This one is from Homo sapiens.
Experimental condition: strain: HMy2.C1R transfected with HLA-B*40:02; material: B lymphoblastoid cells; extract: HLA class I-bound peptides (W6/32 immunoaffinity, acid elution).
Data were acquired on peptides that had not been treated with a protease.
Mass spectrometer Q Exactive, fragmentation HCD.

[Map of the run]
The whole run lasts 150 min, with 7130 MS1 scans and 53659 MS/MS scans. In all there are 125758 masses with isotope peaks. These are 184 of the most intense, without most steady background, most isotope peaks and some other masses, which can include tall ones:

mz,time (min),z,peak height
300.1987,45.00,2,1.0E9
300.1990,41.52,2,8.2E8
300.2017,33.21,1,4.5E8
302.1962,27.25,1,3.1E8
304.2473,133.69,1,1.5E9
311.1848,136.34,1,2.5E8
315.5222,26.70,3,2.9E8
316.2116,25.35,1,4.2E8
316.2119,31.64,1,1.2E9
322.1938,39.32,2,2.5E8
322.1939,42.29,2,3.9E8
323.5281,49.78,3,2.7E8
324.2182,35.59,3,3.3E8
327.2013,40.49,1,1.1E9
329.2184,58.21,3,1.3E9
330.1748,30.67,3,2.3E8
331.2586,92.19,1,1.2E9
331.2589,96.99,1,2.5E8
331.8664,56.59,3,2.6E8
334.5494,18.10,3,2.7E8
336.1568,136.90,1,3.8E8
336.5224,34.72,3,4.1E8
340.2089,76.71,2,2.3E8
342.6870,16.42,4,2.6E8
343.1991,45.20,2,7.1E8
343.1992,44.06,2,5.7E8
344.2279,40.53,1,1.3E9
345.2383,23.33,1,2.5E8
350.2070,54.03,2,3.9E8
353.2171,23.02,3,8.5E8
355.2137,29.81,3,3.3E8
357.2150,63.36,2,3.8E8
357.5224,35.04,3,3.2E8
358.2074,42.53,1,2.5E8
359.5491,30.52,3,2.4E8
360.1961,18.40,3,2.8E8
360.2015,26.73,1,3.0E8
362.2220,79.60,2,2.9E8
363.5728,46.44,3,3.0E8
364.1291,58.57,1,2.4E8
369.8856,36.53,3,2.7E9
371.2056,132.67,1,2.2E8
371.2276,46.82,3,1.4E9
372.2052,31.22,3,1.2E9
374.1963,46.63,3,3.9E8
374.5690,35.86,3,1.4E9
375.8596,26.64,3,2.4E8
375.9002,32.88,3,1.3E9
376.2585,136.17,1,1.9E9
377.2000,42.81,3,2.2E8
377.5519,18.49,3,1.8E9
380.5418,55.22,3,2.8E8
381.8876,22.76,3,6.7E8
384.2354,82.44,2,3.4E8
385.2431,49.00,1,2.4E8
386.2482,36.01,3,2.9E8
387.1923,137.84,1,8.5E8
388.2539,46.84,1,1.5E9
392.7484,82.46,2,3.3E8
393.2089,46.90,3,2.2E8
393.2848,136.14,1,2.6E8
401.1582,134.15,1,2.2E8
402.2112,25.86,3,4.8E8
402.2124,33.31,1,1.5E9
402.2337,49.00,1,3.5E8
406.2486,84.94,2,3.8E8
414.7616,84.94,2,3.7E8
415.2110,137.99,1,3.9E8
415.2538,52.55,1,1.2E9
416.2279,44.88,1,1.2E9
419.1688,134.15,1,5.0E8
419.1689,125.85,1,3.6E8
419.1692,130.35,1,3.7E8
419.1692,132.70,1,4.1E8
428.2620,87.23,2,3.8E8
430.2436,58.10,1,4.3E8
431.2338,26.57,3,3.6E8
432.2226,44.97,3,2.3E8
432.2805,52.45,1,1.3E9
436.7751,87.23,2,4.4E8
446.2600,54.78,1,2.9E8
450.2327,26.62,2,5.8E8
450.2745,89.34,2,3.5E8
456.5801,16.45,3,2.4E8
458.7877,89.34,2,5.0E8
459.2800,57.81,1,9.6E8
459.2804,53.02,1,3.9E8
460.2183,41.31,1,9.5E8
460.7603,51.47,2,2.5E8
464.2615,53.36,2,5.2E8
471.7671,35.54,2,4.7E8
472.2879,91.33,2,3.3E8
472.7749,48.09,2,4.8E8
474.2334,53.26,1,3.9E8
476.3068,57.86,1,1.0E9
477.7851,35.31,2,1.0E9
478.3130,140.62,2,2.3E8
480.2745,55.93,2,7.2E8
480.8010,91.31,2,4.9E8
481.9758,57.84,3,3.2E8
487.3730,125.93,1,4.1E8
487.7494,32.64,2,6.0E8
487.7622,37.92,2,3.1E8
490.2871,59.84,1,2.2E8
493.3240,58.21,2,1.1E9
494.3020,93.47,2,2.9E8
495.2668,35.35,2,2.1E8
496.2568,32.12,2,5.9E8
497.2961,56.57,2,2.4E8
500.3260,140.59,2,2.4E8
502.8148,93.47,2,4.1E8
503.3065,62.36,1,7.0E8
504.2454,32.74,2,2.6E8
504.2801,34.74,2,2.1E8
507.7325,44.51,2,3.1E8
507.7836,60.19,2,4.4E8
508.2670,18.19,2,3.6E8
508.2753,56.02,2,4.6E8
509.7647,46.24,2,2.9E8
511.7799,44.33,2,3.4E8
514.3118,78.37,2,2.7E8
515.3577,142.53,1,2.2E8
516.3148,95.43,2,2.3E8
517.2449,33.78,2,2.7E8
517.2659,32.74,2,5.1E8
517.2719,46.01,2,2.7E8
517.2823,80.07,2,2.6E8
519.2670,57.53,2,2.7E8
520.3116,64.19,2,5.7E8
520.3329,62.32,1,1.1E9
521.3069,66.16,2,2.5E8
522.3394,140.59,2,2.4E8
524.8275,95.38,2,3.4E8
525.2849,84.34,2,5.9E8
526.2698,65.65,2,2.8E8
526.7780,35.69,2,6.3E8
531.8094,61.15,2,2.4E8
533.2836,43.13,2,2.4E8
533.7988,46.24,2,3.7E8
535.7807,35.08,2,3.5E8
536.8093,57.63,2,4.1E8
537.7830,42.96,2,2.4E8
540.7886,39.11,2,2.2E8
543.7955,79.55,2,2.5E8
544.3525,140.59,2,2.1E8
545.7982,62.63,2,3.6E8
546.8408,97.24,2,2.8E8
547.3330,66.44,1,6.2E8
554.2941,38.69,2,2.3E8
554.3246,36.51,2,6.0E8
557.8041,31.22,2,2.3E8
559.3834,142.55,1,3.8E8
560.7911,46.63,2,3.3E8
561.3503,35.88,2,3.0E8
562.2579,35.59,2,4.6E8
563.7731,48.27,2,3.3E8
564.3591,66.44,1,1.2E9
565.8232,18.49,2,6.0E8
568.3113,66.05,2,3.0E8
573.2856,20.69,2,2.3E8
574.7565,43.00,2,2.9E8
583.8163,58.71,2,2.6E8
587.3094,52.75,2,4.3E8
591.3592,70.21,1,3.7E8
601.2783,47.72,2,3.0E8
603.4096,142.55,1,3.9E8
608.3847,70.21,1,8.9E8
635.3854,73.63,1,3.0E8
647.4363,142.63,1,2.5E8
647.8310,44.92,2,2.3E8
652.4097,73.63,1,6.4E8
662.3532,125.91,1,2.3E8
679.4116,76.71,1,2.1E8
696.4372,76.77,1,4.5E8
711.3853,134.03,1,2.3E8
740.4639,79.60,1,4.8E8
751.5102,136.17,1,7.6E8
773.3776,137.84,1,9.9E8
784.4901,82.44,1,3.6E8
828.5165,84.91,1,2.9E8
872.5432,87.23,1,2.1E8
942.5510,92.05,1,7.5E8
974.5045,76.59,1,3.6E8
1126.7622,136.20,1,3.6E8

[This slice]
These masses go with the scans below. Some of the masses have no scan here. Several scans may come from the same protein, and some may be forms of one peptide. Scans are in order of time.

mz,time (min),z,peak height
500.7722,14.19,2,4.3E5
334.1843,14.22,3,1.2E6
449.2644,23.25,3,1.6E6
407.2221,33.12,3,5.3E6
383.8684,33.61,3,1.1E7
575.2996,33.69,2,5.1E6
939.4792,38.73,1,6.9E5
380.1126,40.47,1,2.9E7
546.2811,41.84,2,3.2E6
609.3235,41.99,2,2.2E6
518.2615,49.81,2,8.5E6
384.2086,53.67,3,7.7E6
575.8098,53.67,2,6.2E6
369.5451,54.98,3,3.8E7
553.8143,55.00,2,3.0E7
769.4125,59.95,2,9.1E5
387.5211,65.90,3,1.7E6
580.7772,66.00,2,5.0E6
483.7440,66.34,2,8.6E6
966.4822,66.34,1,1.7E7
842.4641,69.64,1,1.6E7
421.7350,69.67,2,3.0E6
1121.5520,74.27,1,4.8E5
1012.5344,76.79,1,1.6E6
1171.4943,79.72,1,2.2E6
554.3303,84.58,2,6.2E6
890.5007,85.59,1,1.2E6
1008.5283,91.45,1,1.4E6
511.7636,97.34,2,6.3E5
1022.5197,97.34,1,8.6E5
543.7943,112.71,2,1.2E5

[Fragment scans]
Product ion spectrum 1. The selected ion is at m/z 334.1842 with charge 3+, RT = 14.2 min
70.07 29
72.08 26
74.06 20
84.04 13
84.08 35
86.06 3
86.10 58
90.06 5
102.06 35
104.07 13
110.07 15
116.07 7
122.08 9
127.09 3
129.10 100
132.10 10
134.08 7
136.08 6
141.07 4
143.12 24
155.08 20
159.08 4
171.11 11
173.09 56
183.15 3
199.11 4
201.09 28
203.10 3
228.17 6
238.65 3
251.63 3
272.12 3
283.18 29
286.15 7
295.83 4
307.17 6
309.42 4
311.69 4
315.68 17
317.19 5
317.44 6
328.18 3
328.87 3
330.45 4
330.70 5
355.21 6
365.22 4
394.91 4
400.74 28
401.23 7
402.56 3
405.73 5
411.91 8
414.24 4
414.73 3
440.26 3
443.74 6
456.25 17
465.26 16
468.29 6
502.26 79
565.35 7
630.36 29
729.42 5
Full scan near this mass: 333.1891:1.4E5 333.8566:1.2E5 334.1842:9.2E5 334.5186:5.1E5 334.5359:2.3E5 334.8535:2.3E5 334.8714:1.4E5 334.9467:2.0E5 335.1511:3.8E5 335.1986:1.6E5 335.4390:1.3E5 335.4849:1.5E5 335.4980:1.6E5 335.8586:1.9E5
Assigned peaks: 502.26 is y4+, 251.63 is y4++, 630.36 is y5+ +K, 315.68 is y5++, 729.42 is y6+ +V, 365.22 is y6++, 400.74 is y7++ +A, 465.26 is y8++ +E, 201.09 is b2+ +AE, 272.12 is b3+ +A, 102.06 is y1-H2O+, 307.17 is y5-NH3++, 456.25 is y8-H2O++, 173.09 is a2+, 328.18 is parent-H2O+++, 143.12 is internal-AV-CO, 171.11 is internal-AV, 228.17 is internal-VK, 286.15 is internal-RE, 70.07 is imm P, 72.08 is imm V, 74.06 is imm T, 84.04 is imm E-H2O, 84.08 is imm K-NH3
ID: AEAVKPRET, probability 0.90

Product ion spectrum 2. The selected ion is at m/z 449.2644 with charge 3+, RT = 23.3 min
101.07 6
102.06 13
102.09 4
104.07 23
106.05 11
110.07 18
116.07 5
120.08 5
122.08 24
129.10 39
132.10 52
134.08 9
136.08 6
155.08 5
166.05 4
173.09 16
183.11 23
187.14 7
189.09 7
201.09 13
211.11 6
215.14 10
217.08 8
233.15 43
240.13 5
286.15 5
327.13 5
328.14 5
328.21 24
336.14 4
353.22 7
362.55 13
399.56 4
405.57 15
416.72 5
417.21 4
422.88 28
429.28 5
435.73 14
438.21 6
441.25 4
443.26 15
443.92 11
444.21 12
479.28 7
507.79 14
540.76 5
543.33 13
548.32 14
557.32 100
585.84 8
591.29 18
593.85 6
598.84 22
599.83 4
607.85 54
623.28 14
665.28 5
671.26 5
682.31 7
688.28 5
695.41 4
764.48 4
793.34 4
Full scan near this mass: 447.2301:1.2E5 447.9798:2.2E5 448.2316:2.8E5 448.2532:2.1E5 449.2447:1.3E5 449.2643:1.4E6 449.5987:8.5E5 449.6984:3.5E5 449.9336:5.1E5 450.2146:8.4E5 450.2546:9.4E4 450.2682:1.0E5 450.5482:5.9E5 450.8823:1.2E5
Assigned peaks: 132.10 is y1+ +L, 233.15 is y2+ +T, 286.15 is b2+ +RE, 479.28 is b8++, 507.79 is b9++ +G, 557.32 is b10++ +V, 607.85 is b11++ +T, 215.14 is y2-H2O+, 548.32 is b10-H2O++, 598.84 is b11-H2O++, 443.26 is parent-H2O+++, 429.28 is internal-KKAT, 102.06 is imm E
ID: REKKKATDGVTL, probability 0.90

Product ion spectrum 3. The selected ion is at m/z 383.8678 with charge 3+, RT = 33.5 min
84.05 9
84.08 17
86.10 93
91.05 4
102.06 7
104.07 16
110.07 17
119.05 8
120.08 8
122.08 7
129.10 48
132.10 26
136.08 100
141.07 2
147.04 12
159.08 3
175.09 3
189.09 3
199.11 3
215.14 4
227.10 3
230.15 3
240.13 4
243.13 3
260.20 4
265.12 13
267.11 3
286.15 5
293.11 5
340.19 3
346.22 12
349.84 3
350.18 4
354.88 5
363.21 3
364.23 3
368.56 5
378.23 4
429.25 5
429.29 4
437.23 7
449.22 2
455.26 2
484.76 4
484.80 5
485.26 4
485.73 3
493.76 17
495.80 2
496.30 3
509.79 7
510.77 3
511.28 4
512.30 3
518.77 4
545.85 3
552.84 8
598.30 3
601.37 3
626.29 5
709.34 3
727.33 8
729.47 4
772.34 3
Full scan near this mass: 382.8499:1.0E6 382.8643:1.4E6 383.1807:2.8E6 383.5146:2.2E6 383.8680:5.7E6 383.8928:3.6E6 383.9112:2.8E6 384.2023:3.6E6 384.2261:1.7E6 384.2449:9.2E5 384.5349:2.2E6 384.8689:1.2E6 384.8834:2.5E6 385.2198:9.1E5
Assigned peaks: 132.10 is y1+ +I, 260.20 is y2+ +K, 429.25 is y7++, 493.76 is y8++ +E, 293.11 is b2+ +YE, 449.22 is b3+ +R, 484.76 is y8-H2O++, 485.26 is y8-NH3++, 772.34 is b6-NH3+, 265.12 is a2+, 230.15 is internal-TK, 286.15 is internal-ER, 84.05 is imm E-H2O, 84.08 is imm K-NH3, 86.10 is imm L/I, 102.06 is imm E, 136.08 is imm Y
ID: YERPNETKI, probability 0.95

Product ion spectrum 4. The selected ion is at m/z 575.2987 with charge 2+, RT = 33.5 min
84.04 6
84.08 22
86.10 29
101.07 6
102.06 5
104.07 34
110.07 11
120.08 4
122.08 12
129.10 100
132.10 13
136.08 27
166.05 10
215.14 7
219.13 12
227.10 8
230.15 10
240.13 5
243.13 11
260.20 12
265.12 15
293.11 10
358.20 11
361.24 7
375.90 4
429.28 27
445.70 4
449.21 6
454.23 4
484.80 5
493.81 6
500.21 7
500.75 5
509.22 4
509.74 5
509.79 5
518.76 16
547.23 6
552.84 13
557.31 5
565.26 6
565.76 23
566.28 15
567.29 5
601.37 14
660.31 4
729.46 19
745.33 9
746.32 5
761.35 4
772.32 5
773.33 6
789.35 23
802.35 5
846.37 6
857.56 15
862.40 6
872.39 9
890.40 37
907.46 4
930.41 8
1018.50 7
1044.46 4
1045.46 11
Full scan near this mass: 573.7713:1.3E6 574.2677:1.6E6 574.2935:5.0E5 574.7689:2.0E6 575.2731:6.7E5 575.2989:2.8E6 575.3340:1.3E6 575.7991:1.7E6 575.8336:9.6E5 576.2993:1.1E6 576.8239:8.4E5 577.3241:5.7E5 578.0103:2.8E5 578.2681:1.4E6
Same neutral mass as scan 3, at another charge and at about the same time. Recurring here: that scan's b2+, b3+, y1+ and y2+.
Assigned peaks: 132.10 is y1+ +I, 260.20 is y2+ +K, 361.24 is y3+ +T, 293.11 is b2+ +YE, 449.21 is b3+ +R, 660.31 is b5+ +PN, 789.35 is b6+ +E, 890.40 is b7+ +T, 445.70 is b7++, 1018.50 is b8+ +K, 772.32 is b6-NH3+, 872.39 is b7-H2O+, 500.75 is b8-H2O++, 265.12 is a2+, 862.40 is a7+, 84.04 is imm E-H2O, 84.08 is imm K-NH3, 86.10 is imm L/I, 102.06 is imm E, 136.08 is imm Y
ID: YERPNETKI, probability 0.99

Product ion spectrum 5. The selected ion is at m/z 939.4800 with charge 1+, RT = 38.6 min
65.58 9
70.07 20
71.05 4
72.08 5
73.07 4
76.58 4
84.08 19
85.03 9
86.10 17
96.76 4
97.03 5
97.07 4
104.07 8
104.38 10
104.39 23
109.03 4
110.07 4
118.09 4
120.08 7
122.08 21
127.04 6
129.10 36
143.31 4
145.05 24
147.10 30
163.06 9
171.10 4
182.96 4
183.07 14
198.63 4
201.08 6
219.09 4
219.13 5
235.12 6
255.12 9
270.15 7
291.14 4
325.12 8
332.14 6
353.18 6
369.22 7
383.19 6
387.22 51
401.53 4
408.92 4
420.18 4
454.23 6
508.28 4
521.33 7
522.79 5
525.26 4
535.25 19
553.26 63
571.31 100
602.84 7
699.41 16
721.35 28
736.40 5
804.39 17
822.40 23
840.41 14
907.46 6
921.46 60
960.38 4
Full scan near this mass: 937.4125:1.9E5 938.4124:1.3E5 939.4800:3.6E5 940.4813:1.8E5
Assigned peaks: 118.09 is y1+ +V, 219.13 is y2+ +T, 387.22 is y4+ +PA, 571.31 is y6+ +PS, 699.41 is y7+ +K, 553.26 is b5+, 721.35 is b7+ +PA, 822.40 is b8+ +T, 369.22 is y4-H2O+, 535.25 is b5-H2O+, 804.39 is b8-H2O+, 921.46 is parent-H2O+, 270.15 is internal-PAT, 353.18 is internal-PSPA, 70.07 is imm P, 72.08 is imm V, 84.08 is imm K-NH3
ID: [Gln->pyro-Glu]-QEKPSPATV, probability 0.99

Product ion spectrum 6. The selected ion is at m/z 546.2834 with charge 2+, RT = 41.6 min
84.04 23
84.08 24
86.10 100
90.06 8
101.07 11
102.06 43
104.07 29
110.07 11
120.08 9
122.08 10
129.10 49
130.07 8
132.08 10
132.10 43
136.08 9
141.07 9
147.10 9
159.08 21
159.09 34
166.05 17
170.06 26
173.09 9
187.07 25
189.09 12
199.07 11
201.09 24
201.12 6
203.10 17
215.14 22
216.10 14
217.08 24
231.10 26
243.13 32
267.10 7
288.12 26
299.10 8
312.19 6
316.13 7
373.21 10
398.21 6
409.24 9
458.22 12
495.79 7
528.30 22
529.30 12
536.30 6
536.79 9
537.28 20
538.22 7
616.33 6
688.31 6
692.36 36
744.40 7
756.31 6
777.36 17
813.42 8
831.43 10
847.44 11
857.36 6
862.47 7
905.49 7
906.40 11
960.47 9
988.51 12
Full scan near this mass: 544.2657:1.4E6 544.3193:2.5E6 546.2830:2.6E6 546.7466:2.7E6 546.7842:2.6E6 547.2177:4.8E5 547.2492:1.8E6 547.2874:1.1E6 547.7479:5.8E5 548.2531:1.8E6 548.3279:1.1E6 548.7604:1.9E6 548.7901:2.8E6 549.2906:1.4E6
Assigned peaks: 132.10 is y1+ +L, 905.49 is y8+, 187.07 is b2+ +GE, 288.12 is b3+ +T, 529.30 is b5+ +KI, 616.33 is b6+ +S, 744.40 is b7+ +Q, 831.43 is b8+ +S, 960.47 is b9+ +E, 243.13 is y2-H2O+, 458.22 is y4-H2O+, 398.21 is b4-H2O+, 813.42 is b8-H2O+, 159.08 is a2+, 537.28 is parent-H2O++, 84.04 is imm E-H2O, 84.08 is imm K-NH3, 86.10 is imm L/I, 101.07 is imm Q, 102.06 is imm E
ID: GETKISQSEL, probability 0.99

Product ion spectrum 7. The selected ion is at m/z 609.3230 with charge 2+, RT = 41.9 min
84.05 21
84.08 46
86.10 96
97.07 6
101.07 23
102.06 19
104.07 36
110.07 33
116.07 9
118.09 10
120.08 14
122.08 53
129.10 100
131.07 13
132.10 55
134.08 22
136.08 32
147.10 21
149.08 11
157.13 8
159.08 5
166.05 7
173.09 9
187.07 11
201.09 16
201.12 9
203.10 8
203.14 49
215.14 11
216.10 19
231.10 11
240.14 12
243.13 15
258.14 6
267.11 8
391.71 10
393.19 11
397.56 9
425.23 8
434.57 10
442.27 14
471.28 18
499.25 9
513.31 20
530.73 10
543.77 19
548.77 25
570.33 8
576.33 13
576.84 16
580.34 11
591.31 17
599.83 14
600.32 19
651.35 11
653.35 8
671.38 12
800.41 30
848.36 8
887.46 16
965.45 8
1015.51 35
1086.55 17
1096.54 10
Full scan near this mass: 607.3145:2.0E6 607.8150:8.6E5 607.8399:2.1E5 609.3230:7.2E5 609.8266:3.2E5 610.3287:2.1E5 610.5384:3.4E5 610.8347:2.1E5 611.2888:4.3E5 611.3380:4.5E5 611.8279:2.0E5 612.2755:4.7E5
Assigned peaks: 132.10 is y1+ +L, 203.14 is y2+ +A, 258.14 is b2+ +KE, 442.27 is b4+ +LA, 513.31 is b5+ +A, 570.33 is b6+ +G, 671.38 is b7+ +T, 800.41 is b8+ +E, 887.46 is b9+ +S, 1015.51 is b10+ +Q, 1086.55 is b11+ +A, 543.77 is b11++, 240.14 is b2-H2O+, 425.23 is b4-NH3+, 391.71 is b8-H2O++, 499.25 is b10-H2O++, 600.32 is parent-H2O++, 84.05 is imm E-H2O, 84.08 is imm K-NH3, 86.10 is imm L/I, 101.07 is imm Q, 102.06 is imm E
ID: KELAAGTESQAL, probability 0.99

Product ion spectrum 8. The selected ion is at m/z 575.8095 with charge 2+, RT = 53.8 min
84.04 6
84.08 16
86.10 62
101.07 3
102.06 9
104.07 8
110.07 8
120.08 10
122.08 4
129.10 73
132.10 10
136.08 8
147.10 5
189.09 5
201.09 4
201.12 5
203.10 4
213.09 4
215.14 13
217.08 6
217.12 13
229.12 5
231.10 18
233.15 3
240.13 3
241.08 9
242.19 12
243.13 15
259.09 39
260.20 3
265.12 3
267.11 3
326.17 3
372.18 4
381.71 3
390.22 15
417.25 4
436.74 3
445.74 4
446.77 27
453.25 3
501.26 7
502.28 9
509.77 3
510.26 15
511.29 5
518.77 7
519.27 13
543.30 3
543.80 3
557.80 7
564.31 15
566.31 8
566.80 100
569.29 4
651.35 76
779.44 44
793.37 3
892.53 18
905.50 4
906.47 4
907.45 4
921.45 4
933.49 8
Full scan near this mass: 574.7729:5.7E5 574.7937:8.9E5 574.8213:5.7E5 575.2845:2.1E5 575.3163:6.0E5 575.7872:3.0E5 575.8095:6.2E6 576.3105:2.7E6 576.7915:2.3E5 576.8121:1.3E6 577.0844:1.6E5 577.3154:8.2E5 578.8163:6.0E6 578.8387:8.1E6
Assigned peaks: 132.10 is y1+ +L, 417.25 is y3+ +RE, 564.31 is y4+ +F, 651.35 is y5+ +S, 779.44 is y6+ +K, 390.22 is y6++, 892.53 is y7+ +I, 446.77 is y7++, 511.29 is y8++ +E, 259.09 is b2+ +EE, 372.18 is b3+ +I, 445.74 is b7++, 510.26 is b8++ +E, 243.13 is y2-H2O+, 381.71 is y6-NH3++, 502.28 is y8-H2O++, 241.08 is b2-H2O+, 569.29 is b5-H2O+, 436.74 is b7-H2O++, 501.26 is b8-H2O++, 102.06 is a1+, 231.10 is a2+, 566.80 is parent-H2O++, 242.19 is internal-IK, 84.04 is imm E-H2O, 84.08 is imm K-NH3, 86.10 is imm L/I, 120.08 is imm F
ID: EEIKSFREL, probability 0.99

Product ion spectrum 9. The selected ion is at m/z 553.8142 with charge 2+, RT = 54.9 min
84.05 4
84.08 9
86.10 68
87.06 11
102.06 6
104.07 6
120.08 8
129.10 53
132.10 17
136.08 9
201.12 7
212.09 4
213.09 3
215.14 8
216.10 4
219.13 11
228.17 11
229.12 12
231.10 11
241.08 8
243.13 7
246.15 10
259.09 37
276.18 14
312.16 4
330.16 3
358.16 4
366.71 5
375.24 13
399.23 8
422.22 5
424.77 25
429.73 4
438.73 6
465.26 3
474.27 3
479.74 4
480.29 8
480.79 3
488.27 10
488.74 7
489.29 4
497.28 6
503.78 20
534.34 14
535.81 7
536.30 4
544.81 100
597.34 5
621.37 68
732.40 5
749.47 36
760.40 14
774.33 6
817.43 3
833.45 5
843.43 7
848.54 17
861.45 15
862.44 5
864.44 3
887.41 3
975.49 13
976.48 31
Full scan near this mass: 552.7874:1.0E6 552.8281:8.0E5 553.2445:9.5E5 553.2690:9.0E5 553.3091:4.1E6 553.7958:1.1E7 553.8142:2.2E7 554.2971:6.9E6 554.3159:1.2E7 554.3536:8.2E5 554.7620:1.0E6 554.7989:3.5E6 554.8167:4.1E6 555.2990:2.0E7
Assigned peaks: 132.10 is y1+ +L, 534.34 is y4+ +FRV, 621.37 is y5+ +S, 749.47 is y6+ +K, 375.24 is y6++, 848.54 is y7+ +V, 424.77 is y7++, 489.29 is y8++ +E, 259.09 is b2+ +EE, 358.16 is b3+ +V, 438.73 is b7++, 488.27 is b8++ +V, 480.29 is y8-H2O++, 241.08 is b2-H2O+, 429.73 is b7-H2O++, 102.06 is a1+, 231.10 is a2+, 330.16 is a3+, 544.81 is parent-H2O++, 201.12 is internal-EV-CO, 228.17 is internal-VK, 229.12 is internal-EV, 84.05 is imm E-H2O, 84.08 is imm K-NH3, 86.10 is imm L/I, 120.08 is imm F
ID: EEVKSFRVL, probability 0.99

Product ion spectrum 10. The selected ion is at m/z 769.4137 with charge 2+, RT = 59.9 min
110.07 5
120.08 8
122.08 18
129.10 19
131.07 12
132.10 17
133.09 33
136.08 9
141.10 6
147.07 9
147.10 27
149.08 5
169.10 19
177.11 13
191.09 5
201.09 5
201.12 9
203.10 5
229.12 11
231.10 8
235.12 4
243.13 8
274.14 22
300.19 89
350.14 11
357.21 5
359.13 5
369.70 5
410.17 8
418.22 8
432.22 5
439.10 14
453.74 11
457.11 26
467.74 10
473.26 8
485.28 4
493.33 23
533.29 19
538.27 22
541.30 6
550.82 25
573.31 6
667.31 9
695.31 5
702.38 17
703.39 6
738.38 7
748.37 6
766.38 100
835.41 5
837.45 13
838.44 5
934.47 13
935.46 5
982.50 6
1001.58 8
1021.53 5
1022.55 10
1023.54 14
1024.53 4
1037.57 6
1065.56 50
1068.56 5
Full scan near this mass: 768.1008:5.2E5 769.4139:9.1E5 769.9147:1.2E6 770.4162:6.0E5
Assigned peaks: none made
ID: unknown

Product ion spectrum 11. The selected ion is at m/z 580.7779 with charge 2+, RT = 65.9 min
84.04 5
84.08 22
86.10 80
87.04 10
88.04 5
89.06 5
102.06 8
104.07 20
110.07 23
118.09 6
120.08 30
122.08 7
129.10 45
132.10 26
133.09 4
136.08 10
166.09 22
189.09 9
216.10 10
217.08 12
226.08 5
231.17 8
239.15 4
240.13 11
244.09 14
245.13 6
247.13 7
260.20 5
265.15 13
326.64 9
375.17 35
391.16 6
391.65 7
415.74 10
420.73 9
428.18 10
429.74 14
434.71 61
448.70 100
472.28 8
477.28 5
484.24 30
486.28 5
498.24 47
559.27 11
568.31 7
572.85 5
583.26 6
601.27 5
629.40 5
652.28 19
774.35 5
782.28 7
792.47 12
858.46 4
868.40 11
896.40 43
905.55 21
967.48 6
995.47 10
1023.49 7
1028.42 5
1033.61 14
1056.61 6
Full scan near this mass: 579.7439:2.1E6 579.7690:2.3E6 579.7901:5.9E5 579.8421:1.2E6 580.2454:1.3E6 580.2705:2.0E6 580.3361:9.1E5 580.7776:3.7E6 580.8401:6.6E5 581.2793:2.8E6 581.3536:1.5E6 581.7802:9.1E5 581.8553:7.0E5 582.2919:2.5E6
Assigned peaks: 166.09 is y1+ +F, 265.15 is y2+ +V, 1023.49 is y8+, 652.28 is b5+, 326.64 is b5++, 375.17 is b6++ +P, 896.40 is b7+ +F, 448.70 is b7++, 995.47 is b8+ +V, 498.24 is b8++, 868.40 is a7+, 967.48 is a8+, 84.04 is imm E-H2O, 88.04 is imm D, 102.06 is imm E, 110.07 is imm H, 120.08 is imm F
ID: HDRNEPFVF, probability 0.99

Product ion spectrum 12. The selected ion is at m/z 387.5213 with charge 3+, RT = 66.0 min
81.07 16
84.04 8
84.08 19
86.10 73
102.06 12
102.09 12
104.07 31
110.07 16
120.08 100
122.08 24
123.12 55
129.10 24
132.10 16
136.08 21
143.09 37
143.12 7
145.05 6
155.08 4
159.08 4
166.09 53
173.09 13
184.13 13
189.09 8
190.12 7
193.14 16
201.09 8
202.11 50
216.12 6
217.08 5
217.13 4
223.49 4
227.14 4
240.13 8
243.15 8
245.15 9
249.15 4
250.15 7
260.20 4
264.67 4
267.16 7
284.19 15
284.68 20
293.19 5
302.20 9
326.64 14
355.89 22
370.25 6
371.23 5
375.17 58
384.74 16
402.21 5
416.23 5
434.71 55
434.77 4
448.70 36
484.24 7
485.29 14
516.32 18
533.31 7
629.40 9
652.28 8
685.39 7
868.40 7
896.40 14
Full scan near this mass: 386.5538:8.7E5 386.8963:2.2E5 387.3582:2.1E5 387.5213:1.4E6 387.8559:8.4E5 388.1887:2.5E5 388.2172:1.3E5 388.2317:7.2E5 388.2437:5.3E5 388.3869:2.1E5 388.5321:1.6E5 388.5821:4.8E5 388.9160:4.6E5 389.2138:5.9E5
The same neutral mass as scan 11, in a different charge state and at about the same time. Recurring here: scan 11's b5+, b5++, b6++, b7+, b7++ and y1+.
Assigned peaks: 166.09 is y1+ +F, 652.28 is b5+, 326.64 is b5++, 375.17 is b6++ +P, 896.40 is b7+ +F, 448.70 is b7++, 868.40 is a7+, 84.04 is imm E-H2O, 102.06 is imm E, 110.07 is imm H, 120.08 is imm F
ID: HDRNEPFVF, probability 0.95

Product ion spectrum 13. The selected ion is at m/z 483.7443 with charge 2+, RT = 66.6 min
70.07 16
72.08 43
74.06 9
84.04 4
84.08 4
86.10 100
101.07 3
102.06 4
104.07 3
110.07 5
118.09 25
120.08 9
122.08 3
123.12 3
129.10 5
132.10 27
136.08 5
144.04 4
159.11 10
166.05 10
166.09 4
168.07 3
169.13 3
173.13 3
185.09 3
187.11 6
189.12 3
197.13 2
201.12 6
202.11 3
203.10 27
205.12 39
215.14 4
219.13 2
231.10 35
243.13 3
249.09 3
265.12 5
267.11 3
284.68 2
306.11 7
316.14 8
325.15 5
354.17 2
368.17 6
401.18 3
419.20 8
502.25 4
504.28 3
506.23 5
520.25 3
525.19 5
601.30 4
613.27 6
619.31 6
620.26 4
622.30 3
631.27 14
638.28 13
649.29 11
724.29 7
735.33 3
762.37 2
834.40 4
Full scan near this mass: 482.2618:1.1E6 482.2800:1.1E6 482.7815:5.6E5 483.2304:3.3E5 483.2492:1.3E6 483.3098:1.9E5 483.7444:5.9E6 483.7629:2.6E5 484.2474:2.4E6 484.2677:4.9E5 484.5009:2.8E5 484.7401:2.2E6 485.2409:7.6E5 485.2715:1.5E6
Assigned peaks: 118.09 is y1+ +V, 205.12 is y2+ +S, 231.10 is b2+ +TE, 502.25 is b5+ +IGT, 649.29 is b6+ +M[Oxidation], 762.37 is b7+ +I, 187.11 is y2-H2O+, 631.27 is b6-H2O+, 74.06 is a1+, 203.10 is a2+, 173.13 is internal-IS-CO, 201.12 is internal-IS, 215.14 is internal-EI-CO, 243.13 is internal-EI, 249.09 is internal-TM[Oxidation], 306.11 is internal-GTM[Oxidation], 419.20 is internal-IGTM[Oxidation], 72.08 is imm V, 84.04 is imm E-H2O, 86.10 is imm L/I, 102.06 is imm E
ID: TEIGTM[Oxidation]ISV, probability 0.98

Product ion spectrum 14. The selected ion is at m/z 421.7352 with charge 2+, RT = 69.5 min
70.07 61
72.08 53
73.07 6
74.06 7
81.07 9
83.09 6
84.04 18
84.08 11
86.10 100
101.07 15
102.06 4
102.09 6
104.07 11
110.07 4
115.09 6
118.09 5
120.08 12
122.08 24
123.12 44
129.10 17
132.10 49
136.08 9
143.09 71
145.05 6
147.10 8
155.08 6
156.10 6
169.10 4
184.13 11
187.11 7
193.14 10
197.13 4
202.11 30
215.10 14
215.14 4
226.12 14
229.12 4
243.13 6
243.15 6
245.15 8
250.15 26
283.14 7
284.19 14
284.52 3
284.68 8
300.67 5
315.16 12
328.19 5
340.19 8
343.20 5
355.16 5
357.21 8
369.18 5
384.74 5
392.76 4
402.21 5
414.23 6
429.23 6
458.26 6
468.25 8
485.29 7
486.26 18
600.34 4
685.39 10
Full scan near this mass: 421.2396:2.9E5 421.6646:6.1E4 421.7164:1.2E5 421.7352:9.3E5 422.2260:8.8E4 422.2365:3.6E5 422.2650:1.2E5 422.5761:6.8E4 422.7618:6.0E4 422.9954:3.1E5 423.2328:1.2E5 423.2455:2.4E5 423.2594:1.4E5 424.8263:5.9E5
Assigned peaks: 132.10 is y1+ +L, 357.21 is y3+ +PQ, 414.23 is y4+ +G, 215.10 is b2+ +VD, 328.19 is b3+ +L, 429.23 is b4+ +T, 486.26 is b5+ +G, 243.13 is y2-NH3+, 340.19 is y3-NH3+, 468.25 is b5-H2O+, 187.11 is a2+, 458.26 is a5+, 283.14 is internal-GPQ, 70.07 is imm P, 72.08 is imm V, 74.06 is imm T, 84.04 is imm Q-NH3, 86.10 is imm L/I, 101.07 is imm Q
ID: VDLTGPQL, probability 0.99

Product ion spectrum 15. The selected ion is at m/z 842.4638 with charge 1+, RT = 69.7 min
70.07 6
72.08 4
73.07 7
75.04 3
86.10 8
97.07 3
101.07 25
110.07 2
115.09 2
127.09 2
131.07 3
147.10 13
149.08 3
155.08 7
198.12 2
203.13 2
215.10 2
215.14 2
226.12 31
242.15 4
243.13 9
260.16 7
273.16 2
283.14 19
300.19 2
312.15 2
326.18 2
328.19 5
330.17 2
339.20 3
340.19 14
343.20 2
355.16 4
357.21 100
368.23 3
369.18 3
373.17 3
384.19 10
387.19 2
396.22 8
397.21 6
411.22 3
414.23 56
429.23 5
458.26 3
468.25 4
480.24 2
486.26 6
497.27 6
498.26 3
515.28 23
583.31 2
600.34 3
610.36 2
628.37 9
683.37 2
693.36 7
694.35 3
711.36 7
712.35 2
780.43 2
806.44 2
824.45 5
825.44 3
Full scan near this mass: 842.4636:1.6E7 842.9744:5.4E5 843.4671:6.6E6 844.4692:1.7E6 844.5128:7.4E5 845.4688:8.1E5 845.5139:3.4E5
The same neutral mass as scan 14, at another charge and at about the same time. Shared peaks include that scan's b2+, b3+, b4+, b5+, y3+ and y4+.
Assigned peaks: 260.16 is y2+ +QL, 357.21 is y3+ +P, 414.23 is y4+ +G, 515.28 is y5+ +T, 628.37 is y6+ +L, 215.10 is b2+ +VD, 328.19 is b3+ +L, 429.23 is b4+ +T, 486.26 is b5+ +G, 583.31 is b6+ +P, 711.36 is b7+ +Q, 242.15 is y2-H2O+, 339.20 is y3-H2O+, 396.22 is y4-H2O+, 397.21 is y4-NH3+, 497.27 is y5-H2O+, 498.26 is y5-NH3+, 610.36 is y6-H2O+, 411.22 is b4-H2O+, 468.25 is b5-H2O+, 693.36 is b7-H2O+, 300.19 is a3+, 458.26 is a5+, 683.37 is a7+, 824.45 is parent-H2O+, 825.44 is parent-NH3+, 127.09 is internal-GP-CO, 155.08 is internal-GP, 198.12 is internal-PQ-CO, 215.14 is internal-LT, 226.12 is internal-PQ, 283.14 is internal-GPQ, 312.15 is internal-DLT-H2O, 330.17 is internal-DLT, 384.19 is internal-TGPQ, 387.19 is internal-DLTG, 70.07 is imm P, 72.08 is imm V, 86.10 is imm L/I, 101.07 is imm Q
ID: VDLTGPQL, probability 0.99

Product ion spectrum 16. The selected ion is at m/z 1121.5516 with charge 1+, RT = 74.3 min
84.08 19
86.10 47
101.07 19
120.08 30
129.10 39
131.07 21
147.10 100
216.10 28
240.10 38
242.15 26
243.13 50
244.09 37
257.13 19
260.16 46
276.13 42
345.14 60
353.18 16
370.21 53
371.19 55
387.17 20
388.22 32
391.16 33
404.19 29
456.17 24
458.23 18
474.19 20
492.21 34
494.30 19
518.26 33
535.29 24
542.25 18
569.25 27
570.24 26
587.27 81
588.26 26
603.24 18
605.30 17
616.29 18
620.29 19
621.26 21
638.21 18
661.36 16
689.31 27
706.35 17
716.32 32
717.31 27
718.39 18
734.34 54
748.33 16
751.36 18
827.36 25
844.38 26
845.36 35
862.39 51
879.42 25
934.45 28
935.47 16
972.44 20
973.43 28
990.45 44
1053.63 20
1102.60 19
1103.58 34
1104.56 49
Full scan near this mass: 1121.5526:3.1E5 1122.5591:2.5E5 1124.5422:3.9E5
Assigned peaks: 260.16 is y2+ +QL, 388.22 is y3+ +Q, 535.29 is y4+ +F, 879.42 is y7+ +TNE, 243.13 is b2+ +LE, 458.23 is b4+ +TN, 587.27 is b5+ +E, 734.34 is b6+ +F, 862.39 is b7+ +Q, 990.45 is b8+ +Q, 242.15 is y2-H2O+, 370.21 is y3-H2O+, 518.26 is y4-NH3+, 569.25 is b5-H2O+, 570.24 is b5-NH3+, 716.32 is b6-H2O+, 717.31 is b6-NH3+, 844.38 is b7-H2O+, 845.36 is b7-NH3+, 972.44 is b8-H2O+, 973.43 is b8-NH3+, 345.14 is internal-ETN, 391.16 is internal-NEF, 404.19 is internal-FQQ, 474.19 is internal-ETNE, 492.21 is internal-TNEF, 86.10 is imm L/I, 101.07 is imm Q, 120.08 is imm F
ID: LETNEFQQL, probability 0.99

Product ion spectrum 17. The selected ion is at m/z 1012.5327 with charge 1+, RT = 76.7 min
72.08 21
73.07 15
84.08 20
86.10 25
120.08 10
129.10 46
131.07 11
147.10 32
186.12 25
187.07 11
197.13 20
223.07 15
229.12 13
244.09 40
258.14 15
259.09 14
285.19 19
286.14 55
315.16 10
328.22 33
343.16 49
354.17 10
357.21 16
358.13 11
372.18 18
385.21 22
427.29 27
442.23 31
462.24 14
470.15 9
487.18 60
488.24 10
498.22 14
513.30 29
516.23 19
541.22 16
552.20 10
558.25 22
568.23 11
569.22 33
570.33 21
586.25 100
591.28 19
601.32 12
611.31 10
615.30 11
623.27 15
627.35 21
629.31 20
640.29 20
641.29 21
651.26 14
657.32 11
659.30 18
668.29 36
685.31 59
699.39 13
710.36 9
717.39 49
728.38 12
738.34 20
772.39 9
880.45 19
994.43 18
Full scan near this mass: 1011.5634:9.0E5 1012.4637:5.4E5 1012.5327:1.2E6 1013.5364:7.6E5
Assigned peaks: 328.22 is y3+ +PVL, 427.29 is y4+ +V, 244.09 is b2+ +NE, 358.13 is b3+ +N, 487.18 is b4+ +E, 586.25 is b5+ +V, 685.31 is b6+ +V, 470.15 is b4-NH3+, 568.23 is b5-H2O+, 569.22 is b5-NH3+, 668.29 is b6-NH3+, 558.25 is a5+, 657.32 is a6+, 343.16 is internal-NEV, 442.23 is internal-NEVV, 72.08 is imm V, 86.10 is imm L/I
ID: NENEVVPVL, probability 0.95

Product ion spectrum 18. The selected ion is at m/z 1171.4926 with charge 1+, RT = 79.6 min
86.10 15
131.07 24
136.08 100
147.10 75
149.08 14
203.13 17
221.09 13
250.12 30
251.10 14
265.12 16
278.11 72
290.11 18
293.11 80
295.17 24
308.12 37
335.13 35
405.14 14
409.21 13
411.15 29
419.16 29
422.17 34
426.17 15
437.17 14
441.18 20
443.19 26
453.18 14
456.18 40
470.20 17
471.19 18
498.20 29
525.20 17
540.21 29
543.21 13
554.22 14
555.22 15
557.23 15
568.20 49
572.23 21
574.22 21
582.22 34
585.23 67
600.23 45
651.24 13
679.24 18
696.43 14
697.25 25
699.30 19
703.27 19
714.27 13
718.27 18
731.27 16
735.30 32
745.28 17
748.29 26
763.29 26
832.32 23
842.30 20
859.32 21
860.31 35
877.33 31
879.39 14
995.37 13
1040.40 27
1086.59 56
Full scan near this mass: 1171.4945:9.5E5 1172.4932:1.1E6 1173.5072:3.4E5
Assigned peaks: 295.17 is y2+ +YL, 409.21 is y3+ +N, 879.39 is y7+, 293.11 is b2+ +YE, 456.18 is b3+ +Y, 543.21 is b4+ +S, 600.23 is b5+ +G, 763.29 is b6+ +Y, 877.33 is b7+ +N, 1040.40 is b8+ +Y, 699.30 is y6-NH3+, 525.20 is b4-H2O+, 582.22 is b5-H2O+, 745.28 is b6-H2O+, 859.32 is b7-H2O+, 860.31 is b7-NH3+, 265.12 is a2+, 572.23 is a5+, 735.30 is a6+, 290.11 is internal-YSG-H2O, 308.12 is internal-YSG, 335.13 is internal-GYN, 422.17 is internal-SGYN, 437.17 is internal-EYSG, 441.18 is internal-YNY, 471.19 is internal-YSGY, 498.20 is internal-GYNY, 86.10 is imm L/I, 136.08 is imm Y
ID: YEYSGYNYL, probability 0.99

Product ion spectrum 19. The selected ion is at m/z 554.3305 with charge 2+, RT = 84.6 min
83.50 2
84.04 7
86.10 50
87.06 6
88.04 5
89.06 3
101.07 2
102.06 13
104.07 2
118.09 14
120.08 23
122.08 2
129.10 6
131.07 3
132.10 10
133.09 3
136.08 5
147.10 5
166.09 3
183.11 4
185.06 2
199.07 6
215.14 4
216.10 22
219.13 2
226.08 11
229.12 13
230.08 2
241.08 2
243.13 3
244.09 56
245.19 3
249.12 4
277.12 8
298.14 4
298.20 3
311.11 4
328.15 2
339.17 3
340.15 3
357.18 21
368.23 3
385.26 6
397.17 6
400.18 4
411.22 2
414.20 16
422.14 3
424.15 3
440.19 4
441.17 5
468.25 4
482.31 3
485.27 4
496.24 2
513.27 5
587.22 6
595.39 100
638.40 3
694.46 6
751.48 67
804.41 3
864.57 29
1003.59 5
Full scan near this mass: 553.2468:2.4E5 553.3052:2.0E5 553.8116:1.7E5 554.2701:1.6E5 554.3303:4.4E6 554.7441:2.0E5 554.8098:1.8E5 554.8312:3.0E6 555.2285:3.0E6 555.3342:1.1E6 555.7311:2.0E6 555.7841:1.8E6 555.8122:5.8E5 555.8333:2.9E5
Assigned peaks: 132.10 is y1+ +L, 385.26 is y3+ +PR, 595.39 is y5+ +PL, 298.20 is y5++, 694.46 is y6+ +V, 751.48 is y7+ +G, 864.57 is y8+ +I, 244.09 is b2+ +NE, 357.18 is b3+ +I, 414.20 is b4+ +G, 513.27 is b5+ +V, 368.23 is y3-NH3+, 226.08 is b2-H2O+, 339.17 is b3-H2O+, 340.15 is b3-NH3+, 397.17 is b4-NH3+, 496.24 is b5-NH3+, 87.06 is a1+, 216.10 is a2+, 485.27 is a5+, 215.14 is internal-EI-CO, 243.13 is internal-EI, 84.04 is imm E-H2O, 86.10 is imm L/I, 102.06 is imm E
ID: NEIGVPLPRL, probability 0.99

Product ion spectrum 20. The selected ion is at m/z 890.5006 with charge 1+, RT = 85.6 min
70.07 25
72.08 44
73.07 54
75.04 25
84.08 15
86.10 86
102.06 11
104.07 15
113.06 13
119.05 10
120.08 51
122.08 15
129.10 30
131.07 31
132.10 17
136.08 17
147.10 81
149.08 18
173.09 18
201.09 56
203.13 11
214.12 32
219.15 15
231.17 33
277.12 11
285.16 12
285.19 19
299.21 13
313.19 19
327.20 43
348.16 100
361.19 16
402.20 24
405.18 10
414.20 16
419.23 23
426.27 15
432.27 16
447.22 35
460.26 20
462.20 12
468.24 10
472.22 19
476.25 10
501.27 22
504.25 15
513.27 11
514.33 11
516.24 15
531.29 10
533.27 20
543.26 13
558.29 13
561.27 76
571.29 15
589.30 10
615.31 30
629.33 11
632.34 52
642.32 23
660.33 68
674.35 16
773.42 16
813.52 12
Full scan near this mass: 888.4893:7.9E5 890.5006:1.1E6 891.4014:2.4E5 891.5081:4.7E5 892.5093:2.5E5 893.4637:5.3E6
Assigned peaks: 231.17 is y2+ +LV, 201.09 is b2+ +AE, 348.16 is b3+ +F, 447.22 is b4+ +V, 504.25 is b5+ +G, 561.27 is b6+ +G, 660.33 is b7+ +V, 773.42 is b8+ +L, 642.32 is b7-H2O+, 173.09 is a2+, 419.23 is a4+, 476.25 is a5+, 533.27 is a6+, 632.34 is a7+, 214.12 is internal-VGG, 313.19 is internal-VGGV, 327.20 is internal-GGVL, 361.19 is internal-FVGG, 72.08 is imm V, 86.10 is imm L/I, 102.06 is imm E, 120.08 is imm F
ID: AEFVGGVLV, probability 0.99

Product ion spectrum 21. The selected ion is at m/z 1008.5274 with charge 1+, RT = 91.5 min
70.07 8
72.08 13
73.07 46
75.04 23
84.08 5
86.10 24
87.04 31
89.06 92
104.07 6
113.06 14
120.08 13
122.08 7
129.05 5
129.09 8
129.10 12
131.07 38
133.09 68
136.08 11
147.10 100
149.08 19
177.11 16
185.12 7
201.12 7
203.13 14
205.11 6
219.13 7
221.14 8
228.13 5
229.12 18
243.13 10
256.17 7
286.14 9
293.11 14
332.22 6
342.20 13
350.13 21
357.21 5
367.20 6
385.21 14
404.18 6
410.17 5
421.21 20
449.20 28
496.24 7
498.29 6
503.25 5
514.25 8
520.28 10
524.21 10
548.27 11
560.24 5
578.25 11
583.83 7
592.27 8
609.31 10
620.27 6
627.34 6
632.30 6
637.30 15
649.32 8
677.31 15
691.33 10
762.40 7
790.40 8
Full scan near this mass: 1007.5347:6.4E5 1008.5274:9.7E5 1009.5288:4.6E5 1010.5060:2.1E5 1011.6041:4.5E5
Assigned peaks: 219.13 is y2+ +SL, 332.22 is y3+ +L, 293.11 is b2+ +YE, 350.13 is b3+ +G, 449.20 is b4+ +V, 548.27 is b5+ +V, 677.31 is b6+ +E, 790.40 is b7+ +L, 201.12 is y2-H2O+, 421.21 is a4+, 649.32 is a6+, 762.40 is a7+, 72.08 is imm V, 86.10 is imm L/I, 136.08 is imm Y
ID: YEGVVELSL, probability 0.99

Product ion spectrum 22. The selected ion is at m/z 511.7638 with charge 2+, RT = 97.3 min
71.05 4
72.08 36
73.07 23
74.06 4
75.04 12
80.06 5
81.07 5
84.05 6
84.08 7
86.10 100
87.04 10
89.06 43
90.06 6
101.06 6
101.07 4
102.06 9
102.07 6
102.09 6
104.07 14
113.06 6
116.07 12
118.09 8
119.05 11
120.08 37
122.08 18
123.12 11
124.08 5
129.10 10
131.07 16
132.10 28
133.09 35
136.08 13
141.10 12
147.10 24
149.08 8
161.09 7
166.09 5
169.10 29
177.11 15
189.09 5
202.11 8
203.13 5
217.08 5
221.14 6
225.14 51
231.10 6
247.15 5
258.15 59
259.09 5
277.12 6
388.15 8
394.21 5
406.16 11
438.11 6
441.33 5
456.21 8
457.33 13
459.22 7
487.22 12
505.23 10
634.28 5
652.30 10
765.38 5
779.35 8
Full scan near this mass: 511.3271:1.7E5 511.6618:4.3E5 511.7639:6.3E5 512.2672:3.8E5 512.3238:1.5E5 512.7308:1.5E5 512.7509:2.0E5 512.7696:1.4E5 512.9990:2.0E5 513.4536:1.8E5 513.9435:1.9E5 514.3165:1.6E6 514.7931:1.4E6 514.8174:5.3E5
Assigned peaks: 90.06 is y1+ +A, 161.09 is y2+ +A, 258.15 is y3+ +P, 259.09 is b2+ +EE, 406.16 is b3+ +F, 505.23 is b4+ +V, 652.30 is b5+ +F, 765.38 is b6+ +I, 388.15 is b3-H2O+, 487.22 is b4-H2O+, 634.28 is b5-H2O+, 102.06 is a1+, 231.10 is a2+, 394.21 is internal-FVF, 72.08 is imm V, 84.05 is imm E-H2O, 86.10 is imm L/I, 120.08 is imm F
ID: EEFVFIPAA, probability 0.99

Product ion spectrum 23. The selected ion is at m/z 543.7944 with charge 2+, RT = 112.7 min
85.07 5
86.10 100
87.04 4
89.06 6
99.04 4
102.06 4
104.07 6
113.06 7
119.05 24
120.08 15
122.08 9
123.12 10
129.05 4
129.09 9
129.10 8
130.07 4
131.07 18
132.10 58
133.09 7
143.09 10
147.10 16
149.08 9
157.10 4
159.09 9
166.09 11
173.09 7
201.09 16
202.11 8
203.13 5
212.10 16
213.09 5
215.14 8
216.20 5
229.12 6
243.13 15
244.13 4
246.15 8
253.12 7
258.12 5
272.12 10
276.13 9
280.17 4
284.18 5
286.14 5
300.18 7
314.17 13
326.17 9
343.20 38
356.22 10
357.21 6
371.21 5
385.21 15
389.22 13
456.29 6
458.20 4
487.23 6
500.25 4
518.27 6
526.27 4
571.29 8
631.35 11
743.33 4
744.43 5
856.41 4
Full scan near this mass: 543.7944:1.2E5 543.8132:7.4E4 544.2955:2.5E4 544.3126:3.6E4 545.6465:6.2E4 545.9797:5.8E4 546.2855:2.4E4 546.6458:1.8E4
Assigned peaks: 132.10 is y1+ +L, 201.09 is b2+ +AE, 314.17 is b3+ +L, 385.21 is b4+ +A, 571.29 is b5+ +W, 856.41 is b8+ +IDG, 173.09 is a2+, 357.21 is a4+, 272.12 is internal-DGV, 286.14 is internal-IDG, 371.21 is internal-LAW, 500.25 is internal-ELAW, 86.10 is imm L/I, 102.06 is imm E, 159.09 is imm W
ID: AELAWIDGVL, probability 0.99

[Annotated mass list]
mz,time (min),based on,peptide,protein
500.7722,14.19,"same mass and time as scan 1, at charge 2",AEAVKPRET,LRRC42
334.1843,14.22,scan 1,AEAVKPRET,LRRC42
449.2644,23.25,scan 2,REKKKATDGVTL,PACSIN2
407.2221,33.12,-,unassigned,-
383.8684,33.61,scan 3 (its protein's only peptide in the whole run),YERPNETKI,CKAP2L (rests on one peptide)
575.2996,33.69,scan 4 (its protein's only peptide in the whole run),YERPNETKI,CKAP2L (rests on one peptide)
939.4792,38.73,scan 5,[Gln->pyro-Glu]-QEKPSPATV,PRRC2C
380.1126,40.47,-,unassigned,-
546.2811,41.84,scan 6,GETKISQSEL,DLGAP5
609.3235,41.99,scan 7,KELAAGTESQAL,NSL1
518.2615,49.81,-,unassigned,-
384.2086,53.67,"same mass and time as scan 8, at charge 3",EEIKSFREL,LRRC42
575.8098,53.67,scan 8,EEIKSFREL,LRRC42
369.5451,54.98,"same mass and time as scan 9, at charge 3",EEVKSFRVL,ETNK1
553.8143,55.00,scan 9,EEVKSFRVL,ETNK1
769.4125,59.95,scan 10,unassigned,-
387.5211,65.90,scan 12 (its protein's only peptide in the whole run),HDRNEPFVF,FKBP5 (rests on one peptide)
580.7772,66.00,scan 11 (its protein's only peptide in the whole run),HDRNEPFVF,FKBP5 (rests on one peptide)
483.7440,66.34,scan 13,TEIGTM[Oxidation]ISV,PRRC2C
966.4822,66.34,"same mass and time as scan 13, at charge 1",TEIGTM[Oxidation]ISV,PRRC2C
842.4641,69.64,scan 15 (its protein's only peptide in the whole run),VDLTGPQL,PSMB10 (rests on one peptide)
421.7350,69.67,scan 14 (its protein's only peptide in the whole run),VDLTGPQL,PSMB10 (rests on one peptide)
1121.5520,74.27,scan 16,LETNEFQQL,IKBIP
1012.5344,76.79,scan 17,NENEVVPVL,PRRC2C
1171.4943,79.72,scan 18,YEYSGYNYL,ETNK1
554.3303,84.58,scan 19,NEIGVPLPRL,NUP155
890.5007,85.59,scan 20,AEFVGGVLV,CPSF2
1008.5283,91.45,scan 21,YEGVVELSL,NUP155
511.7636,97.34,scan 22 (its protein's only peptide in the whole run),EEFVFIPAA,CDK13 (rests on one peptide)
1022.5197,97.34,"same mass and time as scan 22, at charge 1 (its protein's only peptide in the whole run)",EEFVFIPAA,CDK13 (rests on one peptide)
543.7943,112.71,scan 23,AELAWIDGVL,CPSF2

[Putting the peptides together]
- Scans 1 and 8: 2 peptides of Leucine-rich repeat-containing protein 42 (LRRC42, Q9Y546). These scans cover residues 167-175 and 319-327 of its 428 residues.
- Scans 5, 13 and 17: 3 peptides of Protein PRRC2C (PRRC2C, Q9Y520). These scans cover residues 2064-2072, 2139-2147 and 2166-2174 of its 2896 residues.
- Scans 9 and 18: 2 peptides of Ethanolamine kinase 1 (ETNK1, Q9HBU6). These scans cover residues 181-189 and 330-338 of its 452 residues.
- Scans 19 and 21: 2 peptides of Nuclear pore complex protein Nup155 (NUP155, O75694). These scans cover residues 926-934 and 1290-1299 of its 1391 residues.
- Scans 20 and 23: 2 peptides of Cleavage and polyadenylation specificity factor subunit 2 (CPSF2, Q9P2I0). These scans cover residues 626-635 and 735-743 of its 782 residues.